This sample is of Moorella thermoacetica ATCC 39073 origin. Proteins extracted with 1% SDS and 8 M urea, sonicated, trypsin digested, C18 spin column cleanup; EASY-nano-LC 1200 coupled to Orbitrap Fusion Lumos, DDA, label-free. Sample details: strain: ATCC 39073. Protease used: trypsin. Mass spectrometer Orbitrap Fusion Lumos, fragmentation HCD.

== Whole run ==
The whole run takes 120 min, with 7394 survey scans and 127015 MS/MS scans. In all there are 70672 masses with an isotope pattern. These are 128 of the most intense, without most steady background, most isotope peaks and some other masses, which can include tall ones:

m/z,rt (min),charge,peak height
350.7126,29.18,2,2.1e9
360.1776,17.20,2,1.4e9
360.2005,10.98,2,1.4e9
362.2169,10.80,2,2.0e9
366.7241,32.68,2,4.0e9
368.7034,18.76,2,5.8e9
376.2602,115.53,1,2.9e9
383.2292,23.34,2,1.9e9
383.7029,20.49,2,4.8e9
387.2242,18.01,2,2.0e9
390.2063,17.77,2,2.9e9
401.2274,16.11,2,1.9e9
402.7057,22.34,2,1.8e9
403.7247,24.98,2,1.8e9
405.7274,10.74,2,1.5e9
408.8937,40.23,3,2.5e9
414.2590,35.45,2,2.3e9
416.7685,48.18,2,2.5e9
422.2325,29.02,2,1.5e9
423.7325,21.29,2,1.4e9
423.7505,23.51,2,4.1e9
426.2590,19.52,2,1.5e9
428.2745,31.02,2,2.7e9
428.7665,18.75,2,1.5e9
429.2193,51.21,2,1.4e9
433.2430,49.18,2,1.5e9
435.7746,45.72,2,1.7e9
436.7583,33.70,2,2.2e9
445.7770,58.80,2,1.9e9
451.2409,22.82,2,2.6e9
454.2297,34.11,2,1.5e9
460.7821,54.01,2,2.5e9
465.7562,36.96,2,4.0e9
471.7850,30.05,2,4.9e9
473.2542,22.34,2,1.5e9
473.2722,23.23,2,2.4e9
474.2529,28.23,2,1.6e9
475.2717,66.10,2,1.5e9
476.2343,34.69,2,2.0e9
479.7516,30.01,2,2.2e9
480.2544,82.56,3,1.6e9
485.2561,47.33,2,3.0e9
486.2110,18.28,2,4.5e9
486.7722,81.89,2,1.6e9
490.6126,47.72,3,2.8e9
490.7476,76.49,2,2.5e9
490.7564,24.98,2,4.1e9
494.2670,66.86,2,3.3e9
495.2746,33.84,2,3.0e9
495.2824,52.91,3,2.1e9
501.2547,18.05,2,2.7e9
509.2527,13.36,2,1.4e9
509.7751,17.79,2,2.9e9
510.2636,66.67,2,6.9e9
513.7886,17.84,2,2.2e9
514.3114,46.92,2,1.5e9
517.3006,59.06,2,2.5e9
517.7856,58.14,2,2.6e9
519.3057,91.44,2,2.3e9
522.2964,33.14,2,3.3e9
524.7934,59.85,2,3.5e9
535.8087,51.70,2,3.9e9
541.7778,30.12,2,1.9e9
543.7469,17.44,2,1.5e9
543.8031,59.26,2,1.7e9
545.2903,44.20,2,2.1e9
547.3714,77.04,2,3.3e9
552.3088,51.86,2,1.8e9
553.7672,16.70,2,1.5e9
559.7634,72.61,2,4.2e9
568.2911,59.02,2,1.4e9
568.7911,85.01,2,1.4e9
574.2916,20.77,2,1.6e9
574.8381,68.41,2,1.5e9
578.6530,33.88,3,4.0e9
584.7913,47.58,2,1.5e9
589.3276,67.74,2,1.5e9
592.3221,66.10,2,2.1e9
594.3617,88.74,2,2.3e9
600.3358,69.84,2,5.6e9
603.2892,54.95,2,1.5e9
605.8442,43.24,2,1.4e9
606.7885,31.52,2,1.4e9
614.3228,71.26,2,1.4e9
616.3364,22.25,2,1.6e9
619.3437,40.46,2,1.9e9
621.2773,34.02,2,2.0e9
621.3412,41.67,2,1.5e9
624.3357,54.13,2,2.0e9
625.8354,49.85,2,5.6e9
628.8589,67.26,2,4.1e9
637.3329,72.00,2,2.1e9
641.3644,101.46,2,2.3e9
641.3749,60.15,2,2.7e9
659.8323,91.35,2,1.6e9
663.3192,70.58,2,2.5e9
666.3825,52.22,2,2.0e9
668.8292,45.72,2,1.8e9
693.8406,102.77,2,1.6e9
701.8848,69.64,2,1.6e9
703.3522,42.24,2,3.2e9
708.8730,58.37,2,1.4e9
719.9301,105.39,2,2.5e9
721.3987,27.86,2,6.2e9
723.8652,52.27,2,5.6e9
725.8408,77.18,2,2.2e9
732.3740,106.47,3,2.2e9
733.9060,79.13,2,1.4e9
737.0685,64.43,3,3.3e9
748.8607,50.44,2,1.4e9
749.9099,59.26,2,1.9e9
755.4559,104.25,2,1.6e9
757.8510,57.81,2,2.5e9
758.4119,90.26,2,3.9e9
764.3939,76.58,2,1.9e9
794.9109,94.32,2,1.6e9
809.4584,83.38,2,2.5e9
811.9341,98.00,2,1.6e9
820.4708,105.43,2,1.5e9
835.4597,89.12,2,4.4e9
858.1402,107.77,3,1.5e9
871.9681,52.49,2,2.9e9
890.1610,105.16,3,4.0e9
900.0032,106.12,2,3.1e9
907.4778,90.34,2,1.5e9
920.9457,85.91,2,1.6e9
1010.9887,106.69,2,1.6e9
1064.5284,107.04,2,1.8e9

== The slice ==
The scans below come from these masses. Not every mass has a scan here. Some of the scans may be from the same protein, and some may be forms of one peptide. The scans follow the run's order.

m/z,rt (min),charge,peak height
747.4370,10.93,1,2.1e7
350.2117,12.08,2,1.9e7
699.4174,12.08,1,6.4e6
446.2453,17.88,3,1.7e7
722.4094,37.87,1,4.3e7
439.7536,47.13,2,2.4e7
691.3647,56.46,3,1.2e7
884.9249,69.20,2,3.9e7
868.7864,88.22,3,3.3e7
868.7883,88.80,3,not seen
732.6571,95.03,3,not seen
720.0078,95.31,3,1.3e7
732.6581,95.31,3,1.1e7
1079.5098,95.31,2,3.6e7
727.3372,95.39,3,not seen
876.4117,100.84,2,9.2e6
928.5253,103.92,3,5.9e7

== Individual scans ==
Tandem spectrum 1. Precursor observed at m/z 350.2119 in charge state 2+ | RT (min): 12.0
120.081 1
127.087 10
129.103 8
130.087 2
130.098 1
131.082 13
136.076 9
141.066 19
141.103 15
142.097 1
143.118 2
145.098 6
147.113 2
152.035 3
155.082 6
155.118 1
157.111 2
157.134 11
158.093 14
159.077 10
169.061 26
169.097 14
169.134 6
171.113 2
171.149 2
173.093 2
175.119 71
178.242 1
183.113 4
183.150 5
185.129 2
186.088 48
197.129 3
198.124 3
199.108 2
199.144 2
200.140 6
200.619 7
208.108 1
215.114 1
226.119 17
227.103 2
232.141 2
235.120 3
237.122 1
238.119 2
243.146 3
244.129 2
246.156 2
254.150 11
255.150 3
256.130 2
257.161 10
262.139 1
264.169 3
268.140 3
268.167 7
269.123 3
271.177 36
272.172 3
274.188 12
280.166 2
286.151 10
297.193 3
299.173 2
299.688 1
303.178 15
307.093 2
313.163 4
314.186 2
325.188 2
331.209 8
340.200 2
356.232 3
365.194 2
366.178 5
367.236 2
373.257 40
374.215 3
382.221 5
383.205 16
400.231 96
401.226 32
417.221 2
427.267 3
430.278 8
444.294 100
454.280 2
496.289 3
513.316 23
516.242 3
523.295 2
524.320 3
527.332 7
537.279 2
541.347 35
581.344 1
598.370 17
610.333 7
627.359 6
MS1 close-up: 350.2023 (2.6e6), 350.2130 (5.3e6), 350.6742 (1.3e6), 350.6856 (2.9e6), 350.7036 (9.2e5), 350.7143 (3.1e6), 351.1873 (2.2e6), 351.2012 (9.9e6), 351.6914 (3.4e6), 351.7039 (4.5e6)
Candidate: TGPAVVR 95%
Fragment assignments: {"127.087": "int(GP-CO)", "131.082": "a2", "141.066": "b2-H2O", "141.103": "int(PA-CO)", "143.118": "int(AV-CO)", "155.082": "int(GP)", "157.111": "y1-H2O", "158.093": "y1-NH3", "159.077": "b2", "169.097": "int(PA)", "171.113": "int(AV)", "171.149": "int(VV-CO)", "175.119": "y1", "199.144": "int(VV)", "226.119": "int(GPA)", "238.119": "b3-H2O", "256.130": "b3", "257.161": "y2-NH3", "268.167": "int(PAV)", "271.177": "y5^2", "274.188": "y2", "299.688": "y6^2", "325.188": "int(GPAV)", "356.232": "y3-NH3", "367.236": "int(PAVV)", "373.257": "y3", "427.267": "y4-NH3", "444.294": "y4", "524.320": "y5-NH3", "541.347": "y5", "581.344": "y6-NH3", "598.370": "y6"}

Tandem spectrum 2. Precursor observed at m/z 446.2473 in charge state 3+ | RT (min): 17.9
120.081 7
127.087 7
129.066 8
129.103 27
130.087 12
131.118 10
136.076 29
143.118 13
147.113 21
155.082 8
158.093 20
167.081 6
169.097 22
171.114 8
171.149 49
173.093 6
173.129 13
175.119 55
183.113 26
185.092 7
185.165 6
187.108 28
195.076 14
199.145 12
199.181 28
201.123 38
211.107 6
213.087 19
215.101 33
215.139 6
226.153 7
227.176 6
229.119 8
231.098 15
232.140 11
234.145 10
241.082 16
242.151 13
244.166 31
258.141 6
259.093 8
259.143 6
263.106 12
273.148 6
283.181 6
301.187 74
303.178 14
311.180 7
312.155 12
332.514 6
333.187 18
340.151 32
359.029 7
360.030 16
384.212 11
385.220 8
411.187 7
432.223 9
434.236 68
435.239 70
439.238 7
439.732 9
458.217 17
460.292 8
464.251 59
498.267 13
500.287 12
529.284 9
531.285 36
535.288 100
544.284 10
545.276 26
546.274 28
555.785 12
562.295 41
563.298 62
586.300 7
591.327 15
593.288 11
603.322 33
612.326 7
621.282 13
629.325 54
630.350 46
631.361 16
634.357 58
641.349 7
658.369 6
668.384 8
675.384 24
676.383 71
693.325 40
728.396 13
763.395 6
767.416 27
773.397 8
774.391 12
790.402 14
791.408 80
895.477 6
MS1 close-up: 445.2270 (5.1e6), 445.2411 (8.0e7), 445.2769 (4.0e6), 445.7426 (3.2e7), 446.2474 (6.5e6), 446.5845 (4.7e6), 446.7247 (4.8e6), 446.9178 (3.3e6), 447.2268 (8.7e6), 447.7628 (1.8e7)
Candidate: ILTNQHVVEGAR 99%
Fragment assignments: {"158.093": "y1-NH3", "175.119": "y1", "199.181": "a2", "227.176": "b2", "303.178": "y3", "384.212": "y7^2", "432.223": "y4", "439.238": "y8-H2O^2", "439.732": "y8-NH3^2", "531.285": "y5", "555.785": "y10^2", "603.322": "y11-H2O^2", "612.326": "y11^2", "630.350": "y6", "767.416": "y7", "895.477": "y8"}

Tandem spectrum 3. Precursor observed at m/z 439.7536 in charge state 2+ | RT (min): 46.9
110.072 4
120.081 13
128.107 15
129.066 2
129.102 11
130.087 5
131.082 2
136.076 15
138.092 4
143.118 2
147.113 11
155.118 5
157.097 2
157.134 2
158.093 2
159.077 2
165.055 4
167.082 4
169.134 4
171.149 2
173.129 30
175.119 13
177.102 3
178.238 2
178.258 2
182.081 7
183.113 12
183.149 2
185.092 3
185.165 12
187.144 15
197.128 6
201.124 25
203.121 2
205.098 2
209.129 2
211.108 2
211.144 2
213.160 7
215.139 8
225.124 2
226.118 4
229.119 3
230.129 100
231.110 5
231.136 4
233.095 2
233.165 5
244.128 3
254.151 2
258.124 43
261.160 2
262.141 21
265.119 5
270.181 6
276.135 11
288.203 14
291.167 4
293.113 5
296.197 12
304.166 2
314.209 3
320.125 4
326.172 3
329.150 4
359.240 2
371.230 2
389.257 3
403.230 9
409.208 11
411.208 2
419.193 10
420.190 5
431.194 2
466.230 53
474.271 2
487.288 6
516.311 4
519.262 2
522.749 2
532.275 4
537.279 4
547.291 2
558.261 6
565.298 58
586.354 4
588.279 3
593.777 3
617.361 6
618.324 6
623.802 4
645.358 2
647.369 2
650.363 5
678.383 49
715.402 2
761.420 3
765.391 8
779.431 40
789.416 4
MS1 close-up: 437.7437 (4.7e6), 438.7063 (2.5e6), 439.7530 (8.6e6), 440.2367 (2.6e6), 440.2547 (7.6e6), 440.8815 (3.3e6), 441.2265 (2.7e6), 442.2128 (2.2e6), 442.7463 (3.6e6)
Candidate: VTIVGFDK 99%
Fragment assignments: {"120.081": "imm F", "129.102": "y1-H2O", "130.087": "y1-NH3", "147.113": "y1", "157.097": "int(VG)", "173.129": "a2", "177.102": "int(GF-CO)", "183.113": "b2-H2O", "185.165": "int(IV-CO)", "187.144": "int(TI-CO)", "197.128": "int(TI-H2O)", "201.124": "b2", "205.098": "int(GF)", "213.160": "int(IV)", "215.139": "int(TI)", "244.128": "y2-H2O", "262.141": "y2", "270.181": "int(IVG)", "296.197": "b3-H2O", "304.166": "int(VGF)", "314.209": "b3", "320.125": "int(GFD)", "371.230": "int(TIVG)", "409.208": "y3", "419.193": "int(VGFD)", "466.230": "y4", "547.291": "y5-H2O", "565.298": "y5", "617.361": "b6", "678.383": "y6", "761.420": "y7-H2O", "779.431": "y7"}

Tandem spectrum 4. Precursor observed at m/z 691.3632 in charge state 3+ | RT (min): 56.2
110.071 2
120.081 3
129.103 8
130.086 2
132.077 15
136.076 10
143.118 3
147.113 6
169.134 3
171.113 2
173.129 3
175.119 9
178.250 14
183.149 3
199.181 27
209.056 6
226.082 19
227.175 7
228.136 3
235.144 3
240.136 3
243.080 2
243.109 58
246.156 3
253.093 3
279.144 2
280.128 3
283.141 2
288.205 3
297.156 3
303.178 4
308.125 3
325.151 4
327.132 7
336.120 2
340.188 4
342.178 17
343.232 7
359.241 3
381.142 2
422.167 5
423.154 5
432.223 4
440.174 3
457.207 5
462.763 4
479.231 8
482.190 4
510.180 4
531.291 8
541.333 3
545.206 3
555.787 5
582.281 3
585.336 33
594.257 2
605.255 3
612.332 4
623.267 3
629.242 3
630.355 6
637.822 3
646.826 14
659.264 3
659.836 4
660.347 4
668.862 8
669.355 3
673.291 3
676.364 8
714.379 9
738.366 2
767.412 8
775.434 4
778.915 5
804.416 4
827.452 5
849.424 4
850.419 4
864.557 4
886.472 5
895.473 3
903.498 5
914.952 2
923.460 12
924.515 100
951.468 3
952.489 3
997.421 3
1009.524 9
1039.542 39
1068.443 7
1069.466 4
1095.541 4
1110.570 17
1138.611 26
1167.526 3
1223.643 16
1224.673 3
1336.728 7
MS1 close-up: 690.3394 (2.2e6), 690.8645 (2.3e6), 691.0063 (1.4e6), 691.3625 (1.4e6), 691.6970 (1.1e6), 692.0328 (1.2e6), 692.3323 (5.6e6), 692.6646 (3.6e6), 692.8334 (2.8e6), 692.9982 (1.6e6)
Against scan 2, this peptide measures about 735.35 Da heavier. Recurring here: scan 2's y3, y4, y5, y6, y7, y8, y10^2 and y11^2.
Candidate: IISSDGYILTNQHVVEGAR 99%
Fragment assignments: {"110.071": "imm H", "136.076": "imm Y", "175.119": "y1", "199.181": "a2", "227.175": "b2", "246.156": "y2", "303.178": "y3", "336.120": "int(DGY)", "423.154": "int(SDGY)", "432.223": "y4", "531.291": "y5", "555.787": "y10^2", "612.332": "y11^2", "630.355": "y6", "660.347": "y12-NH3^2", "668.862": "y12^2", "767.412": "y7", "778.915": "y14^2", "849.424": "b8", "895.473": "y8", "914.952": "y17-NH3^2", "923.460": "y17^2", "1009.524": "y9", "1110.570": "y10", "1223.643": "y11", "1336.728": "y12"}

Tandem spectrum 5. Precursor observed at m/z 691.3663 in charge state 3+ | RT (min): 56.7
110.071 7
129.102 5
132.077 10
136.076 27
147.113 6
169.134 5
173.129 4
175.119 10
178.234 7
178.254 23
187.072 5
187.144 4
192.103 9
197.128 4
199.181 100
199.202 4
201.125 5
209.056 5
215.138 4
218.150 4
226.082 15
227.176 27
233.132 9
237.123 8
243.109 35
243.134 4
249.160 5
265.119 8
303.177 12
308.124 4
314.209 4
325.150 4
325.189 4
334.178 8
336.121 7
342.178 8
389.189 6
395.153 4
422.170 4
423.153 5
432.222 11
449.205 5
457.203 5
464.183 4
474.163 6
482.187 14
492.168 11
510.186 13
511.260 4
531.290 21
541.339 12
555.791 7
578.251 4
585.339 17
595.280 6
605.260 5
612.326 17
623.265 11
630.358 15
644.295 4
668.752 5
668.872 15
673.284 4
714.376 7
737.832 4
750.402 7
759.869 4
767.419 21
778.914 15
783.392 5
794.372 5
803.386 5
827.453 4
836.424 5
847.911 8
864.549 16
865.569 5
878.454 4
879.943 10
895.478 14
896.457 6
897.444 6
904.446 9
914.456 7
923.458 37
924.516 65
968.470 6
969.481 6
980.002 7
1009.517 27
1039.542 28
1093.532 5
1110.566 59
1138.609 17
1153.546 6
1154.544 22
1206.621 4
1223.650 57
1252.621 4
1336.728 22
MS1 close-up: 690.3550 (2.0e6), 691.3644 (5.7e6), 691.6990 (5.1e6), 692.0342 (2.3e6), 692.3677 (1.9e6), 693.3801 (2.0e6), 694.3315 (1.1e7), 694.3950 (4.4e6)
The same precursor as scan 4 and at about the same time. Shared peaks include that scan's y10, y10^2, y11, y11^2, y12, y12^2, y14^2 and y17^2.
Candidate: IISSDGYILTNQHVVEGAR 99%
Fragment assignments: {"110.071": "imm H", "136.076": "imm Y", "173.129": "int(IS-CO)", "175.119": "y1", "187.072": "int(EG)", "187.144": "int(LT-CO)", "197.128": "int(LT-H2O)", "199.181": "a2", "201.125": "int(IS)", "215.138": "int(LT)", "227.176": "b2", "243.109": "int(NQ)", "303.177": "y3", "314.209": "b3", "334.178": "int(GYI)", "336.121": "int(DGY)", "423.153": "int(SDGY)", "432.222": "y4", "449.205": "int(DGYI)", "531.290": "y5", "555.791": "y10^2", "612.326": "y11^2", "630.358": "y6", "668.872": "y12^2", "750.402": "y13^2", "767.419": "y7", "778.914": "y14^2", "836.424": "y15^2", "878.454": "y8-NH3", "879.943": "y16^2", "895.478": "y8", "914.456": "y17-H2O^2", "923.458": "y17^2", "980.002": "y18^2", "1009.517": "y9", "1093.532": "y10-NH3", "1110.566": "y10", "1206.621": "y11-NH3", "1223.650": "y11", "1336.728": "y12"}

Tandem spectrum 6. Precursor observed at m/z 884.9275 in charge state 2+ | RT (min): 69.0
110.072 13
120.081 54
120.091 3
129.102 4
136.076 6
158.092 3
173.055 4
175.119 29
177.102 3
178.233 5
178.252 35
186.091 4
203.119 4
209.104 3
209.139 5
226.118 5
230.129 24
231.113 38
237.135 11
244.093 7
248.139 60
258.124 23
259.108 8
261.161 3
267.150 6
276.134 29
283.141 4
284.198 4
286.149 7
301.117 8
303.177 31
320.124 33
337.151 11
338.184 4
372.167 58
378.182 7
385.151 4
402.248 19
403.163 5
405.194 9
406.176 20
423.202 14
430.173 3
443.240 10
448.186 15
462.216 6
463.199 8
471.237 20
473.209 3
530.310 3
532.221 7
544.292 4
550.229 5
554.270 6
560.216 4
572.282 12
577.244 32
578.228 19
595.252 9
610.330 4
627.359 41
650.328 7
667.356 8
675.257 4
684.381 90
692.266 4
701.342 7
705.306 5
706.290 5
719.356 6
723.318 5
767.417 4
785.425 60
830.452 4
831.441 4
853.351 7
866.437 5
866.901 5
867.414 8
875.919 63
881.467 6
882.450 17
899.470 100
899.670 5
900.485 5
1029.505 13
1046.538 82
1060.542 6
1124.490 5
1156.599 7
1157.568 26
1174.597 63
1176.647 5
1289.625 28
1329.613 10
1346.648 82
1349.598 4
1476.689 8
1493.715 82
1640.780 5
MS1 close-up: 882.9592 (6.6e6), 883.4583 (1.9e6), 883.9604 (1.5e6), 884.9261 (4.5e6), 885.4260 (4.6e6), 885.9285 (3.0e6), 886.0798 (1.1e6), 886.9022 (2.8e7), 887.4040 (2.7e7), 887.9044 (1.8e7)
Candidate: QFFGDQFNTGPQVQR 99%
Fragment assignments: {"120.081": "imm F", "158.092": "y1-NH3", "173.055": "int(GD)", "175.119": "y1", "226.118": "int(PQ)", "244.093": "int(DQ)", "248.139": "a2", "258.124": "b2-H2O", "259.108": "b2-NH3", "276.134": "b2", "283.141": "int(GPQ)", "286.149": "y2-NH3", "301.117": "int(GDQ)", "303.177": "y2", "320.124": "int(FGD)", "402.248": "y3", "405.194": "b3-H2O", "406.176": "b3-NH3", "423.202": "b3", "448.186": "int(FGDQ)", "462.216": "b4-H2O", "463.199": "b4-NH3", "530.310": "y4", "577.244": "b5-H2O", "578.228": "b5-NH3", "595.252": "b5", "610.330": "y5-NH3", "627.359": "y5", "667.356": "y6-NH3", "684.381": "y6", "705.306": "b6-H2O", "706.290": "b6-NH3", "723.318": "b6", "767.417": "y7-H2O", "785.425": "y7", "853.351": "b7-NH3", "875.919": "parent-H2O^2", "881.467": "y8-H2O", "882.450": "y8-NH3", "899.470": "y8", "1029.505": "y9-NH3", "1046.538": "y9", "1124.490": "b10-H2O", "1156.599": "y10-H2O", "1157.568": "y10-NH3", "1174.597": "y10", "1289.625": "y11", "1329.613": "y12-NH3", "1346.648": "y12", "1349.598": "b12-H2O", "1476.689": "y13-NH3", "1493.715": "y13", "1640.780": "y14"}

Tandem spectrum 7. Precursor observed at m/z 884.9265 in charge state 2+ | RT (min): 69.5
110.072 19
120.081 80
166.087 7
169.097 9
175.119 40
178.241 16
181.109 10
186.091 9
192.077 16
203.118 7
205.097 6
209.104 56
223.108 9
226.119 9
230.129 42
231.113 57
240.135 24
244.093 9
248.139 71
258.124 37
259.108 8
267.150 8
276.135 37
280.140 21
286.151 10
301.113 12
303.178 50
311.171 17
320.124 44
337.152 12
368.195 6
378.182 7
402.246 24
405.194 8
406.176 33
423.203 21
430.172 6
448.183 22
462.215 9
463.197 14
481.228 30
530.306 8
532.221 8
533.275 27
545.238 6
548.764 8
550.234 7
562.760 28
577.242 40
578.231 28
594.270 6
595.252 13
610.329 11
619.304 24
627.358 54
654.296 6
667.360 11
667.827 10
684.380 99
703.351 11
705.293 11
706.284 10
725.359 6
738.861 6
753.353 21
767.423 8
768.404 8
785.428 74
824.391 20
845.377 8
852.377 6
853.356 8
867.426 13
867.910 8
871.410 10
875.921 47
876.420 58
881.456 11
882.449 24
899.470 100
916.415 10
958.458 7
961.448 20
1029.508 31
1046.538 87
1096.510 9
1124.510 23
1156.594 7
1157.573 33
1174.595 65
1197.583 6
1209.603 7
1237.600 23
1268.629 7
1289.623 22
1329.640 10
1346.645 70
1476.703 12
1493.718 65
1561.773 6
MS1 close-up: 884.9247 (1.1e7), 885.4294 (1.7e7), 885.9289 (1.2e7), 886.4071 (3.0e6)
The same precursor as scan 6 and at about the same time. Shared peaks include scan 6's y6, y7, y8, y9, y10, y11, y12 and y13.
Candidate: QFFGDQFNTGPQVQR 99%
Fragment assignments: {"120.081": "imm F", "175.119": "y1", "205.097": "int(FG)", "226.119": "int(PQ)", "244.093": "int(DQ)", "248.139": "a2", "258.124": "b2-H2O", "259.108": "b2-NH3", "276.135": "b2", "286.151": "y2-NH3", "301.113": "int(GDQ)", "303.178": "y2", "320.124": "int(FGD)", "402.246": "y3", "405.194": "b3-H2O", "406.176": "b3-NH3", "423.203": "b3", "448.183": "int(FGDQ)", "462.215": "b4-H2O", "463.197": "b4-NH3", "530.306": "y4", "577.242": "b5-H2O", "578.231": "b5-NH3", "595.252": "b5", "610.329": "y5-NH3", "627.358": "y5", "684.380": "y6", "705.293": "b6-H2O", "706.284": "b6-NH3", "767.423": "y7-H2O", "768.404": "y7-NH3", "785.428": "y7", "852.377": "b7-H2O", "853.356": "b7-NH3", "875.921": "parent-H2O^2", "876.420": "parent-NH3^2", "881.456": "y8-H2O", "882.449": "y8-NH3", "899.470": "y8", "1029.508": "y9-NH3", "1046.538": "y9", "1156.594": "y10-H2O", "1157.573": "y10-NH3", "1174.595": "y10", "1289.623": "y11", "1346.645": "y12", "1493.718": "y13"}

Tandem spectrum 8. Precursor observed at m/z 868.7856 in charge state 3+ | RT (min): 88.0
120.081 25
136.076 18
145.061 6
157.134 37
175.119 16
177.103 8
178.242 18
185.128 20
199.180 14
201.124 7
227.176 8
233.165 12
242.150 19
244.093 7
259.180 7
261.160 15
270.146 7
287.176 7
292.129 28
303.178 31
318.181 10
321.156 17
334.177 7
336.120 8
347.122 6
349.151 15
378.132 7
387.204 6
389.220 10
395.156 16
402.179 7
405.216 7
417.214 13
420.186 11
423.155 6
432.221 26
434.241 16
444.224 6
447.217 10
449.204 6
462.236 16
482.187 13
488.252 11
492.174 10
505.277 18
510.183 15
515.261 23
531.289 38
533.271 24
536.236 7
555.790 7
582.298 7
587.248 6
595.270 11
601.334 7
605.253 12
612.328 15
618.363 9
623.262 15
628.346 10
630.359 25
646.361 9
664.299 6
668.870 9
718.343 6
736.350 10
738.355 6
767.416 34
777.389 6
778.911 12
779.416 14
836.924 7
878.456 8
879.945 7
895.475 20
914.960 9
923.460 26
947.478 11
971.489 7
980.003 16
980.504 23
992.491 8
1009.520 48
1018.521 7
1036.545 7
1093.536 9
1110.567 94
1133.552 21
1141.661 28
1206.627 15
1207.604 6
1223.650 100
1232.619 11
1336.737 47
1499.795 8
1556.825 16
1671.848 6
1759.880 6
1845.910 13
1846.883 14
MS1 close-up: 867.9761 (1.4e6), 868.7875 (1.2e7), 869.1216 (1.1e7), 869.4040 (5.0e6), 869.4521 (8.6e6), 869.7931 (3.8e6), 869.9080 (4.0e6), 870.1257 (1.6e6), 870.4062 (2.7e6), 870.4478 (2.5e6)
Compared with scan 5, the neutral mass is about 532.26 Da heavier. The peaks in common include that scan's y11, y11^2, y12, y12^2, y14^2, y16^2, y17^2 and y18^2.
Candidate: ALGSGFIISSDGYILTNQHVVEGAR 99%
Fragment assignments: {"120.081": "imm F", "136.076": "imm Y", "145.061": "int(GS)", "157.134": "a2", "175.119": "y1", "185.128": "b2", "199.180": "int(II-CO)", "201.124": "int(IS)", "227.176": "int(II)", "233.165": "int(FI-CO)", "242.150": "b3", "261.160": "int(FI)", "292.129": "int(SGF)", "303.178": "y3", "318.181": "int(GFI)", "334.177": "int(GYI)", "336.120": "int(DGY)", "347.122": "int(SSDG)", "349.151": "int(GSGF)", "405.216": "int(SGFI)", "423.155": "int(SDGY)", "432.221": "y4", "449.204": "int(DGYI)", "505.277": "a6", "515.261": "b6-H2O", "531.289": "y5", "533.271": "b6", "555.790": "y10^2", "612.328": "y11^2", "618.363": "a7", "628.346": "b7-H2O", "630.359": "y6", "646.361": "b7", "668.870": "y12^2", "767.416": "y7", "778.911": "y14^2", "779.416": "y14^2 isotope", "878.456": "y8-NH3", "879.945": "y16^2", "895.475": "y8", "923.460": "y17^2", "971.489": "y18-NH3^2", "980.003": "y18^2", "980.504": "y18^2 isotope", "992.491": "y9-NH3", "1009.520": "y9", "1036.545": "y19^2", "1093.536": "y10-NH3", "1110.567": "y10", "1206.627": "y11-NH3", "1223.650": "y11", "1336.737": "y12", "1499.795": "y13", "1556.825": "y14", "1671.848": "y15", "1845.910": "y17"}
Another precursor seems to contribute: FDDQVDAGLIMDEAAK, 2+, precursor 869.40. Ions: b3 378.132, y6 664.299, y10 1018.521, y11 1133.552, y12 1232.619

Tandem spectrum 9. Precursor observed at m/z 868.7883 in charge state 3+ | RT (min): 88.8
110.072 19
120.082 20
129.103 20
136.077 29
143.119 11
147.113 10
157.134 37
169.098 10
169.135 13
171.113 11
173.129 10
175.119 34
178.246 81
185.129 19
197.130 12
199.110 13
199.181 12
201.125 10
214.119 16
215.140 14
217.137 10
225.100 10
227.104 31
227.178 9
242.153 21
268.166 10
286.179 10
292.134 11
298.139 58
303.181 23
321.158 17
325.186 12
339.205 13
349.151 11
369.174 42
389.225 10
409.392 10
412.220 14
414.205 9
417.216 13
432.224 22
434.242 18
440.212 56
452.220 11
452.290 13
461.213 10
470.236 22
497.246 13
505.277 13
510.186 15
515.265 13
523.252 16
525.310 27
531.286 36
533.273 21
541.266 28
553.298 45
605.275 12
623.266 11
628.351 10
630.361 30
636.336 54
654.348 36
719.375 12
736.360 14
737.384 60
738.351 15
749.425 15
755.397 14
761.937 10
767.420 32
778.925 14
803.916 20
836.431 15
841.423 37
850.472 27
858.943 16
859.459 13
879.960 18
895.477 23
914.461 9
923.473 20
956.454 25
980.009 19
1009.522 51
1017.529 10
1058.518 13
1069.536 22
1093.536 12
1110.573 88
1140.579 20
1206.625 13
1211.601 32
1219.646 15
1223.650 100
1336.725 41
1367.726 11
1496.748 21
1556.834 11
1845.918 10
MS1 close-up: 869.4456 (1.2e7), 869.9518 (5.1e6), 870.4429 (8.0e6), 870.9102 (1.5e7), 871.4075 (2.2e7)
Same precursor as scan 8. Shared peaks include that scan's y11, y12, y14, y14^2, y16^2, y17, y17^2 and y18^2.
Candidate: ALGSGFIISSDGYILTNQHVVEGAR 99%
Fragment assignments: {"110.072": "imm H", "120.082": "imm F", "136.077": "imm Y", "157.134": "a2", "175.119": "y1", "185.129": "b2", "242.153": "b3", "303.181": "y3", "349.151": "int(GSGF)", "414.205": "y4-H2O", "432.224": "y4", "505.277": "a6", "515.265": "b6-H2O", "531.286": "y5", "533.273": "b6", "628.351": "b7-H2O", "630.361": "y6", "767.420": "y7", "778.925": "y14^2", "836.431": "y15^2", "879.960": "y16^2", "895.477": "y8", "914.461": "y17-H2O^2", "923.473": "y17^2", "980.009": "y18^2", "1009.522": "y9", "1093.536": "y10-NH3", "1110.573": "y10", "1206.625": "y11-NH3", "1223.650": "y11", "1336.725": "y12", "1556.834": "y14", "1845.918": "y17"}

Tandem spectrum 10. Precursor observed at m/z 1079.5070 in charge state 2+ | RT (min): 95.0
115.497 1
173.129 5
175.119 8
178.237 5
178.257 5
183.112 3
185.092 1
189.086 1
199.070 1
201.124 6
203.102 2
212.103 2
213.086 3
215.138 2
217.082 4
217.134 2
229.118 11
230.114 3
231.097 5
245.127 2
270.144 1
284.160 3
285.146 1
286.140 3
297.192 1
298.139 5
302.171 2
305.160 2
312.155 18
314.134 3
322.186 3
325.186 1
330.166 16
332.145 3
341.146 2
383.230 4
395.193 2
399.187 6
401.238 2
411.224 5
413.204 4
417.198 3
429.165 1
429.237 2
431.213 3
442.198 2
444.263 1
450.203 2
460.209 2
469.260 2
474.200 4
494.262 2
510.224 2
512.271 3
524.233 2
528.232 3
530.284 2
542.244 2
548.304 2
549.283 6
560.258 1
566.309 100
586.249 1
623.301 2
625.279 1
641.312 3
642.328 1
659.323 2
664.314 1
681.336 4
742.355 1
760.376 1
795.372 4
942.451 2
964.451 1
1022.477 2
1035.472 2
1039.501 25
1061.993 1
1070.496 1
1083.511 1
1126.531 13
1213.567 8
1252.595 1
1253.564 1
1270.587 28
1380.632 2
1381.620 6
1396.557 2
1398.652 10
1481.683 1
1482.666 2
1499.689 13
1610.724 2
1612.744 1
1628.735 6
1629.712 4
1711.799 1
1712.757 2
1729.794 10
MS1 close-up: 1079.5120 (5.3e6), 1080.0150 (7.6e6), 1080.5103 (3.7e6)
Candidate: IDTVTETQGSSPFNDPFFR 99%
Fragment assignments: {"175.119": "y1", "185.092": "int(SP)", "189.086": "int(DT-CO)", "199.070": "int(DT-H2O)", "201.124": "a2", "203.102": "int(TE-CO)", "212.103": "int(TQ-H2O)", "213.086": "int(DP)", "217.082": "int(DT)", "217.134": "int(PF-CO)", "229.118": "b2", "230.114": "int(TQ)", "231.097": "int(TE)", "245.127": "int(PF)", "302.171": "a3", "305.160": "y2-NH3", "312.155": "b3-H2O", "314.134": "int(TET-H2O)", "322.186": "y2", "330.166": "b3", "332.145": "int(TET)", "401.238": "a4", "411.224": "b4-H2O", "417.198": "int(DTVT)", "429.237": "b4", "431.213": "int(TVTE)", "469.260": "y3", "474.200": "int(PFND)", "512.271": "b5-H2O", "530.284": "b5", "549.283": "y4-NH3", "566.309": "y4", "641.312": "b6-H2O", "659.323": "b6", "664.314": "y5-NH3", "681.336": "y5", "742.355": "b7-H2O", "760.376": "b7", "795.372": "y6", "942.451": "y7", "1022.477": "y8-NH3", "1039.501": "y8", "1070.496": "parent-H2O^2", "1126.531": "y9", "1213.567": "y10", "1253.564": "y11-NH3", "1270.587": "y11", "1380.632": "y12-H2O", "1381.620": "y12-NH3", "1398.652": "y12", "1481.683": "y13-H2O", "1482.666": "y13-NH3", "1499.689": "y13", "1610.724": "y14-H2O", "1628.735": "y14", "1712.757": "y15-NH3", "1729.794": "y15"}

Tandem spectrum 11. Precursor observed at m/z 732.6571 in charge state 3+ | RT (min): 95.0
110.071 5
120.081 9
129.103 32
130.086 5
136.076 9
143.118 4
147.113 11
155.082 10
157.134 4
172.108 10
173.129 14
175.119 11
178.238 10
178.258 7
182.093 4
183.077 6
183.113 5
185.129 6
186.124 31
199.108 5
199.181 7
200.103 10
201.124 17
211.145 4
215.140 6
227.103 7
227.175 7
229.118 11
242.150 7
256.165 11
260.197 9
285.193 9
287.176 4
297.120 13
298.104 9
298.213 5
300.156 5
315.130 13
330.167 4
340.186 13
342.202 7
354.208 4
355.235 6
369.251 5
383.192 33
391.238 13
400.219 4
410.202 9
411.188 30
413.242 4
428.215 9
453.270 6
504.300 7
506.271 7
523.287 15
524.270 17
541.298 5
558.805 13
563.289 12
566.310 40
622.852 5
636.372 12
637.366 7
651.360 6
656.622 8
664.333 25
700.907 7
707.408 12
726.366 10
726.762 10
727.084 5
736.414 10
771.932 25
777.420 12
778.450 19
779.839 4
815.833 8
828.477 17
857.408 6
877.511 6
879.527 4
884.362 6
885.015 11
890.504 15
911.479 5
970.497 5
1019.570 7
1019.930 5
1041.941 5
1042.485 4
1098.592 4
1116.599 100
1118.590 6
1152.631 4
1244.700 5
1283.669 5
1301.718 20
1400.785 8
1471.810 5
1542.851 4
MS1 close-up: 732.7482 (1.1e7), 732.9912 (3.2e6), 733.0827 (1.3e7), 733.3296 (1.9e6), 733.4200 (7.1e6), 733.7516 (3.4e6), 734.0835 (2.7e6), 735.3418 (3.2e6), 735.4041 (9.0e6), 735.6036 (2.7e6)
Candidate: IDTVTETQGSSPFNDPFFR with a calcium ion in place of two protons (+37.947 Da) (unlocalised) 40%
Fragment assignments: {"120.081": "imm F", "175.119": "y1", "201.124": "a2", "229.118": "b2", "330.167": "b3", "566.310": "y4", "656.622": "y17^3", "884.362": "y15^2", "1041.941": "y18^2"}

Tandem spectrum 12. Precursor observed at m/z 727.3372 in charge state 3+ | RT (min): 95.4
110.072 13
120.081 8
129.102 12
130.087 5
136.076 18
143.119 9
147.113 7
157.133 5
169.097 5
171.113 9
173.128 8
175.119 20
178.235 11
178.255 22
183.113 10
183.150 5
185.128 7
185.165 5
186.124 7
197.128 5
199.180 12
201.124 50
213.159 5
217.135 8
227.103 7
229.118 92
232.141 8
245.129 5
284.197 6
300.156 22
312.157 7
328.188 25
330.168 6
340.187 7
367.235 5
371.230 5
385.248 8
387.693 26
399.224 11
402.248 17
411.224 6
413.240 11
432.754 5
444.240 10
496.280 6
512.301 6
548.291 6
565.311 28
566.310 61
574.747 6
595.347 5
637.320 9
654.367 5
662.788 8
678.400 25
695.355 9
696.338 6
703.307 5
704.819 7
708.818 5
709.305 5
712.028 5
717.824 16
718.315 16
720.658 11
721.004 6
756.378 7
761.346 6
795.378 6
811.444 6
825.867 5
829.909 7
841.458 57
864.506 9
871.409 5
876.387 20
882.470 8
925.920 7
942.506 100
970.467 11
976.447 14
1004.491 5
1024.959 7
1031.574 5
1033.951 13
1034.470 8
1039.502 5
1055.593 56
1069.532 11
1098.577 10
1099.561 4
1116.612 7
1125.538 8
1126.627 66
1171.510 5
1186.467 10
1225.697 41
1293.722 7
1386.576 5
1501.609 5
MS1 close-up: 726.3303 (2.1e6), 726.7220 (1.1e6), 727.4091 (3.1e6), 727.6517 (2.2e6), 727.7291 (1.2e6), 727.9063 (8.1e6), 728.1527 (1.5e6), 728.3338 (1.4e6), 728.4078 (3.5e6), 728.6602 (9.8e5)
Against scan 10, the neutral mass is about 21.99 Da heavier. Shared peaks include scan 10's b2, b3, y1, y4, y6 and y8.
Candidate: IDTVTETQGSSPFNDPFFR with a sodium ion in place of a proton (+21.982 Da) (unlocalised) 90%
Fragment assignments: {"120.081": "imm F", "175.119": "y1", "201.124": "a2", "229.118": "b2", "312.157": "b3-H2O", "330.168": "b3", "411.224": "b4-H2O", "566.310": "y4", "795.378": "y6", "825.867": "y14^2", "876.387": "y15^2", "925.920": "y16^2", "976.447": "y17^2", "1024.959": "y18-H2O^2", "1033.951": "y18^2", "1039.502": "y8"}

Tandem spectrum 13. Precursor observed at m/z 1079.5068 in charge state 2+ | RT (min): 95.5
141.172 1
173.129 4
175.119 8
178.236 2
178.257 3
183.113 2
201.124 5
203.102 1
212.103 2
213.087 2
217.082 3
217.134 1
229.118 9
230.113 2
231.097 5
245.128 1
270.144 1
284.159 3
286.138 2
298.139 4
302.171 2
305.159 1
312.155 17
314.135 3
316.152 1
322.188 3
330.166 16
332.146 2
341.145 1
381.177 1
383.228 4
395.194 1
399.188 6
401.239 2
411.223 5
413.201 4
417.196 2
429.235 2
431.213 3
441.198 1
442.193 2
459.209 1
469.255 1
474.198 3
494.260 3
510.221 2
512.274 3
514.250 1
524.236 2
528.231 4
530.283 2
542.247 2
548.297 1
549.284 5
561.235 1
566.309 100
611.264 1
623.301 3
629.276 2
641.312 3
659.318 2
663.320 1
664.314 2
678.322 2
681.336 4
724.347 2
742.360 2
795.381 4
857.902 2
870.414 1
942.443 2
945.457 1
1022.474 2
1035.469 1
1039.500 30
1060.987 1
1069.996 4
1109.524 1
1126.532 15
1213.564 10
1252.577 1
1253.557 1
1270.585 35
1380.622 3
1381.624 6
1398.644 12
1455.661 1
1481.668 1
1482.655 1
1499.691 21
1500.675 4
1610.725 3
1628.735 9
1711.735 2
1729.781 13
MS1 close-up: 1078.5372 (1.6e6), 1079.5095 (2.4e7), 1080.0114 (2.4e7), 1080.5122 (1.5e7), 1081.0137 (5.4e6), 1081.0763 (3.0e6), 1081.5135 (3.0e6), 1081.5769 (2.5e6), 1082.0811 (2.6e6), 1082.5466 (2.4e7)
The same precursor as scan 10. The peaks in common include scan 10's y8, y9, y10, y11, y12, y13, y14 and y15.
Candidate: IDTVTETQGSSPFNDPFFR 99%
Fragment assignments: {"175.119": "y1", "201.124": "a2", "203.102": "int(TE-CO)", "212.103": "int(TQ-H2O)", "213.087": "int(DP)", "217.082": "int(DT)", "217.134": "int(PF-CO)", "229.118": "b2", "230.113": "int(TQ)", "231.097": "int(TE)", "245.128": "int(PF)", "298.139": "int(DTV-H2O)", "302.171": "a3", "305.159": "y2-NH3", "312.155": "b3-H2O", "314.135": "int(TET-H2O)", "316.152": "int(DTV)", "322.188": "y2", "330.166": "b3", "332.146": "int(TET)", "401.239": "a4", "411.223": "b4-H2O", "417.196": "int(DTVT)", "429.235": "b4", "431.213": "int(TVTE)", "469.255": "y3", "474.198": "int(PFND)", "512.274": "b5-H2O", "530.283": "b5", "548.297": "y4-H2O", "549.284": "y4-NH3", "566.309": "y4", "641.312": "b6-H2O", "663.320": "y5-H2O", "664.314": "y5-NH3", "681.336": "y5", "742.360": "b7-H2O", "795.381": "y6", "870.414": "b8-H2O", "942.443": "y7", "945.457": "b9", "1022.474": "y8-NH3", "1039.500": "y8", "1126.532": "y9", "1213.564": "y10", "1252.577": "y11-H2O", "1253.557": "y11-NH3", "1270.585": "y11", "1380.622": "y12-H2O", "1381.624": "y12-NH3", "1398.644": "y12", "1482.655": "y13-NH3", "1499.691": "y13", "1610.725": "y14-H2O", "1628.735": "y14", "1729.781": "y15"}

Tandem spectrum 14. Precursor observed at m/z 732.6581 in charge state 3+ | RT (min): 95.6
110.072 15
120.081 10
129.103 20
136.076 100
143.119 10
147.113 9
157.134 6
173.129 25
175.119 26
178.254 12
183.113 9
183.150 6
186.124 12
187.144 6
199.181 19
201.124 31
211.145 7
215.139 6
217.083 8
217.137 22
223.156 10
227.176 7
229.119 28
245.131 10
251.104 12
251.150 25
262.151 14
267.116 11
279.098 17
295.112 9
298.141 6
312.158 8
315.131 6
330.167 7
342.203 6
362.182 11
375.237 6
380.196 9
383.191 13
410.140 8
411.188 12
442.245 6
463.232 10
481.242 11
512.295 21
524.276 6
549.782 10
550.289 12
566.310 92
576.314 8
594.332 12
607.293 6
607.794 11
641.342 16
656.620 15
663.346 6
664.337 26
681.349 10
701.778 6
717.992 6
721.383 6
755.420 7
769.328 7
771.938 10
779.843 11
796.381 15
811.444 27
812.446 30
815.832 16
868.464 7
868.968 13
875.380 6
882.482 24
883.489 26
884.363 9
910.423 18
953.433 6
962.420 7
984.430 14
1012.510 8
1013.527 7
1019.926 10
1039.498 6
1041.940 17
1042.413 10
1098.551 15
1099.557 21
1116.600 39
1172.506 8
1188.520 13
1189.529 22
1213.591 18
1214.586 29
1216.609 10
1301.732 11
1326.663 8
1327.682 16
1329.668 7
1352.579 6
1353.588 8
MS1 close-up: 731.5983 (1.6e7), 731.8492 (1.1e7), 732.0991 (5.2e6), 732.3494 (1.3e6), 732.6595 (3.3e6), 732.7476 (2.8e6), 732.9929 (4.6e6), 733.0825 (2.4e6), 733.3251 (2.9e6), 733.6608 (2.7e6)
Candidate: IDTVTETQGSSPFNDPFFR plus a calcium ion in place of two protons (+37.947 Da), site not determined 40%
Fragment assignments: {"120.081": "imm F", "175.119": "y1", "201.124": "a2", "229.119": "b2", "312.158": "b3-H2O", "330.167": "b3", "566.310": "y4", "656.620": "y17^3", "884.363": "y15^2", "984.430": "y17^2", "1039.498": "y8", "1041.940": "y18^2"}

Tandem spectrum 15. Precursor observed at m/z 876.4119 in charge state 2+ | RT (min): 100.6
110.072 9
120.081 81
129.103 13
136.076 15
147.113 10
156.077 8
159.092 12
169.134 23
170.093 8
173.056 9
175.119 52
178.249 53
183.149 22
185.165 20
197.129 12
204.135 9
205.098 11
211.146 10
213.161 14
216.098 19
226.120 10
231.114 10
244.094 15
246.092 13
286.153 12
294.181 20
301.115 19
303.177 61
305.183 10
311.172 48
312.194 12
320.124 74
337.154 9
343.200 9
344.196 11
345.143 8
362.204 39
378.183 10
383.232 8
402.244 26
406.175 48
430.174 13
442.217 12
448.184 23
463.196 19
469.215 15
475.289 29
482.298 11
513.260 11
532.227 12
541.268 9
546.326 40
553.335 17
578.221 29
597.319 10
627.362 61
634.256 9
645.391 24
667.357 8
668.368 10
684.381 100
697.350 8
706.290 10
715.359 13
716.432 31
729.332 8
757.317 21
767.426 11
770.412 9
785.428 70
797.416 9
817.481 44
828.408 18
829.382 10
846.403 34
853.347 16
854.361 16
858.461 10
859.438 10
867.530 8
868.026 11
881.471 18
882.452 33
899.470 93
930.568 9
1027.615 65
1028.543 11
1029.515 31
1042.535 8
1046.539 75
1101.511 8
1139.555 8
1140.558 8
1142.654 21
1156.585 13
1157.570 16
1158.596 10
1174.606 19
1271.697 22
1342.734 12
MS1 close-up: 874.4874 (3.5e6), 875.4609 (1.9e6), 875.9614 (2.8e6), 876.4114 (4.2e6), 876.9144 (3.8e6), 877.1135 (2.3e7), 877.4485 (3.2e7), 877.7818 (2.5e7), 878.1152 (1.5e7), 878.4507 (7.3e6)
Compared with scan 7, the neutral mass is about 17.03 Da lighter. Shared peaks include that scan's y2, y3, y5, y6, y7, y8, y9 and y10. Shifted by that mass: that scan's b3 to 406.175, b5 to 578.221.
Candidate: (-17.03)-QFFGDQFNTGPQVQR 99%
Fragment assignments: {"120.081": "imm F", "173.056": "int(GD)", "175.119": "y1", "205.098": "int(FG)", "216.098": "int(NT)", "226.120": "int(PQ)", "231.114": "a2", "244.094": "int(DQ)", "286.153": "y2-NH3", "301.115": "int(GDQ)", "303.177": "y2", "320.124": "int(FGD)", "378.183": "a3", "402.244": "y3", "406.175": "b3", "448.184": "int(FGDQ)", "463.196": "b4", "578.221": "b5", "627.362": "y5", "667.357": "y6-NH3", "684.381": "y6", "706.290": "b6", "767.426": "y7-H2O", "785.428": "y7", "853.347": "b7", "881.471": "y8-H2O", "882.452": "y8-NH3", "899.470": "y8", "1028.543": "y9-H2O", "1029.515": "y9-NH3", "1046.539": "y9", "1156.585": "y10-H2O", "1157.570": "y10-NH3", "1174.606": "y10"}

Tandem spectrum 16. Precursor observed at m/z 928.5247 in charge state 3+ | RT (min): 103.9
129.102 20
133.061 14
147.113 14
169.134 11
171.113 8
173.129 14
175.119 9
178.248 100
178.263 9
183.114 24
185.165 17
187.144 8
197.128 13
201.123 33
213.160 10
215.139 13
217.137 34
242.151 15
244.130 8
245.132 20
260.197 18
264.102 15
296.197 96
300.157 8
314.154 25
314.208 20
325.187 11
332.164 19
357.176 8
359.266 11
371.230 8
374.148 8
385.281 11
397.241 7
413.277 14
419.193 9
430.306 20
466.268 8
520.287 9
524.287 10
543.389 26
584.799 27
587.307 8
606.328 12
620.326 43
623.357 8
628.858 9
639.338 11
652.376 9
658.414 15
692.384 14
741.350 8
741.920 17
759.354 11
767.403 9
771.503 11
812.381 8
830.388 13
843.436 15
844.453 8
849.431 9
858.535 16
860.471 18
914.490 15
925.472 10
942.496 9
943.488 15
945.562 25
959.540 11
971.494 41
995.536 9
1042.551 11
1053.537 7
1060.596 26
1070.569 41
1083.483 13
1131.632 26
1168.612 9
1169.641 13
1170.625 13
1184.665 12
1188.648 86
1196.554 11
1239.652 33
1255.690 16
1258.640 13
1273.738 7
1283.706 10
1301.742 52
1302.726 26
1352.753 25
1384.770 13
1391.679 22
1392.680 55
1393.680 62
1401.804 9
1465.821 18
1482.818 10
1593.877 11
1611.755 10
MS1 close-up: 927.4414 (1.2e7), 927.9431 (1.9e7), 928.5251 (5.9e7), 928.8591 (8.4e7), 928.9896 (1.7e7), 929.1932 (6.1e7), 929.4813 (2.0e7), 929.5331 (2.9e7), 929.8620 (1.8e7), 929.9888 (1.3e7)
Against scan 3, this peptide measures about 1905.06 Da heavier. Recurring here: that scan's b2, b3 and y1.
Candidate: VTIVGFDKPLNAQVIGADSSLDLAVLK 99%
Fragment assignments: {"129.102": "y1-H2O", "147.113": "y1", "173.129": "a2", "183.114": "b2-H2O", "201.123": "b2", "242.151": "int(IGA)", "260.197": "y2", "296.197": "b3-H2O", "300.157": "int(DLA)", "314.208": "b3", "325.187": "int(PLN)", "357.176": "int(IGAD)", "359.266": "y3", "371.230": "int(TIVG)", "385.281": "a4", "413.277": "b4", "419.193": "int(VGFD)", "430.306": "y4", "543.389": "y5", "658.414": "y6", "692.384": "b13^2", "741.920": "b14^2", "771.503": "y7", "858.535": "y8", "860.471": "b8", "945.562": "y9", "1060.596": "y10", "1131.632": "y11", "1168.612": "b23-H2O^2", "1170.625": "y12-H2O", "1184.665": "b11", "1188.648": "y12", "1255.690": "b12", "1283.706": "y13-H2O", "1301.742": "y13", "1465.821": "b14-NH3", "1482.818": "b14"}

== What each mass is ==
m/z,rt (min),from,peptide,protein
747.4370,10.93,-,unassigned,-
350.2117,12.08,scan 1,TGPAVVR,"Peptidase S1 and S6, chymotrypsin/Hap (Q2RKI5)"
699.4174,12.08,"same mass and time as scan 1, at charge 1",TGPAVVR,"Peptidase S1 and S6, chymotrypsin/Hap (Q2RKI5)"
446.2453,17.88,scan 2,ILTNQHVVEGAR,"Peptidase S1 and S6, chymotrypsin/Hap (Q2RKI5)"
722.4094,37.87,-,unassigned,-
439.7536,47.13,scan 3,VTIVGFDK,"Peptidase S1 and S6, chymotrypsin/Hap (Q2RKI5)"
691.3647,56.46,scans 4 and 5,IISSDGYILTNQHVVEGAR,"Peptidase S1 and S6, chymotrypsin/Hap (Q2RKI5)"
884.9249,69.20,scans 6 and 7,QFFGDQFNTGPQVQR,"Peptidase S1 and S6, chymotrypsin/Hap (Q2RKI5)"
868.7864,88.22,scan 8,ALGSGFIISSDGYILTNQHVVEGAR,"Peptidase S1 and S6, chymotrypsin/Hap (Q2RKI5)"
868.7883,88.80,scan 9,ALGSGFIISSDGYILTNQHVVEGAR,"Peptidase S1 and S6, chymotrypsin/Hap (Q2RKI5)"
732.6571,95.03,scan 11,IDTVTETQGSSPFNDPFFR with a calcium ion in place of two protons (+37.947 Da) (unlocalised) (only a guess),"Peptidase S1 and S6, chymotrypsin/Hap (Q2RKI5), if the peptide is right"
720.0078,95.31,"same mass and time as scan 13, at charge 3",IDTVTETQGSSPFNDPFFR,"Peptidase S1 and S6, chymotrypsin/Hap (Q2RKI5)"
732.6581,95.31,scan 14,IDTVTETQGSSPFNDPFFR + a calcium ion in place of two protons (+37.947 Da) (site open) (only a guess),"Peptidase S1 and S6, chymotrypsin/Hap (Q2RKI5), if the peptide is right"
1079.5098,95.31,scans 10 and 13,IDTVTETQGSSPFNDPFFR,"Peptidase S1 and S6, chymotrypsin/Hap (Q2RKI5)"
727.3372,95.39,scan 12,IDTVTETQGSSPFNDPFFR + a sodium ion in place of a proton (+21.982 Da) (site open),"Peptidase S1 and S6, chymotrypsin/Hap (Q2RKI5)"
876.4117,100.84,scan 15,(-17.03)-QFFGDQFNTGPQVQR,"Peptidase S1 and S6, chymotrypsin/Hap (Q2RKI5)"
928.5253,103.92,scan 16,VTIVGFDKPLNAQVIGADSSLDLAVLK,"Peptidase S1 and S6, chymotrypsin/Hap (Q2RKI5)"

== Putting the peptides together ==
- Scans 1, 2, 3, 4, 5, 6, 7, 8, 9, 10, 12, 13, 15 and 16: 8 peptides of Peptidase S1 and S6, chymotrypsin/Hap (Moth_0736, Q2RKI5). These scans cover residues 73-138 and 142-168 of its 386 residues. Scans 11 and 14 may belong here too.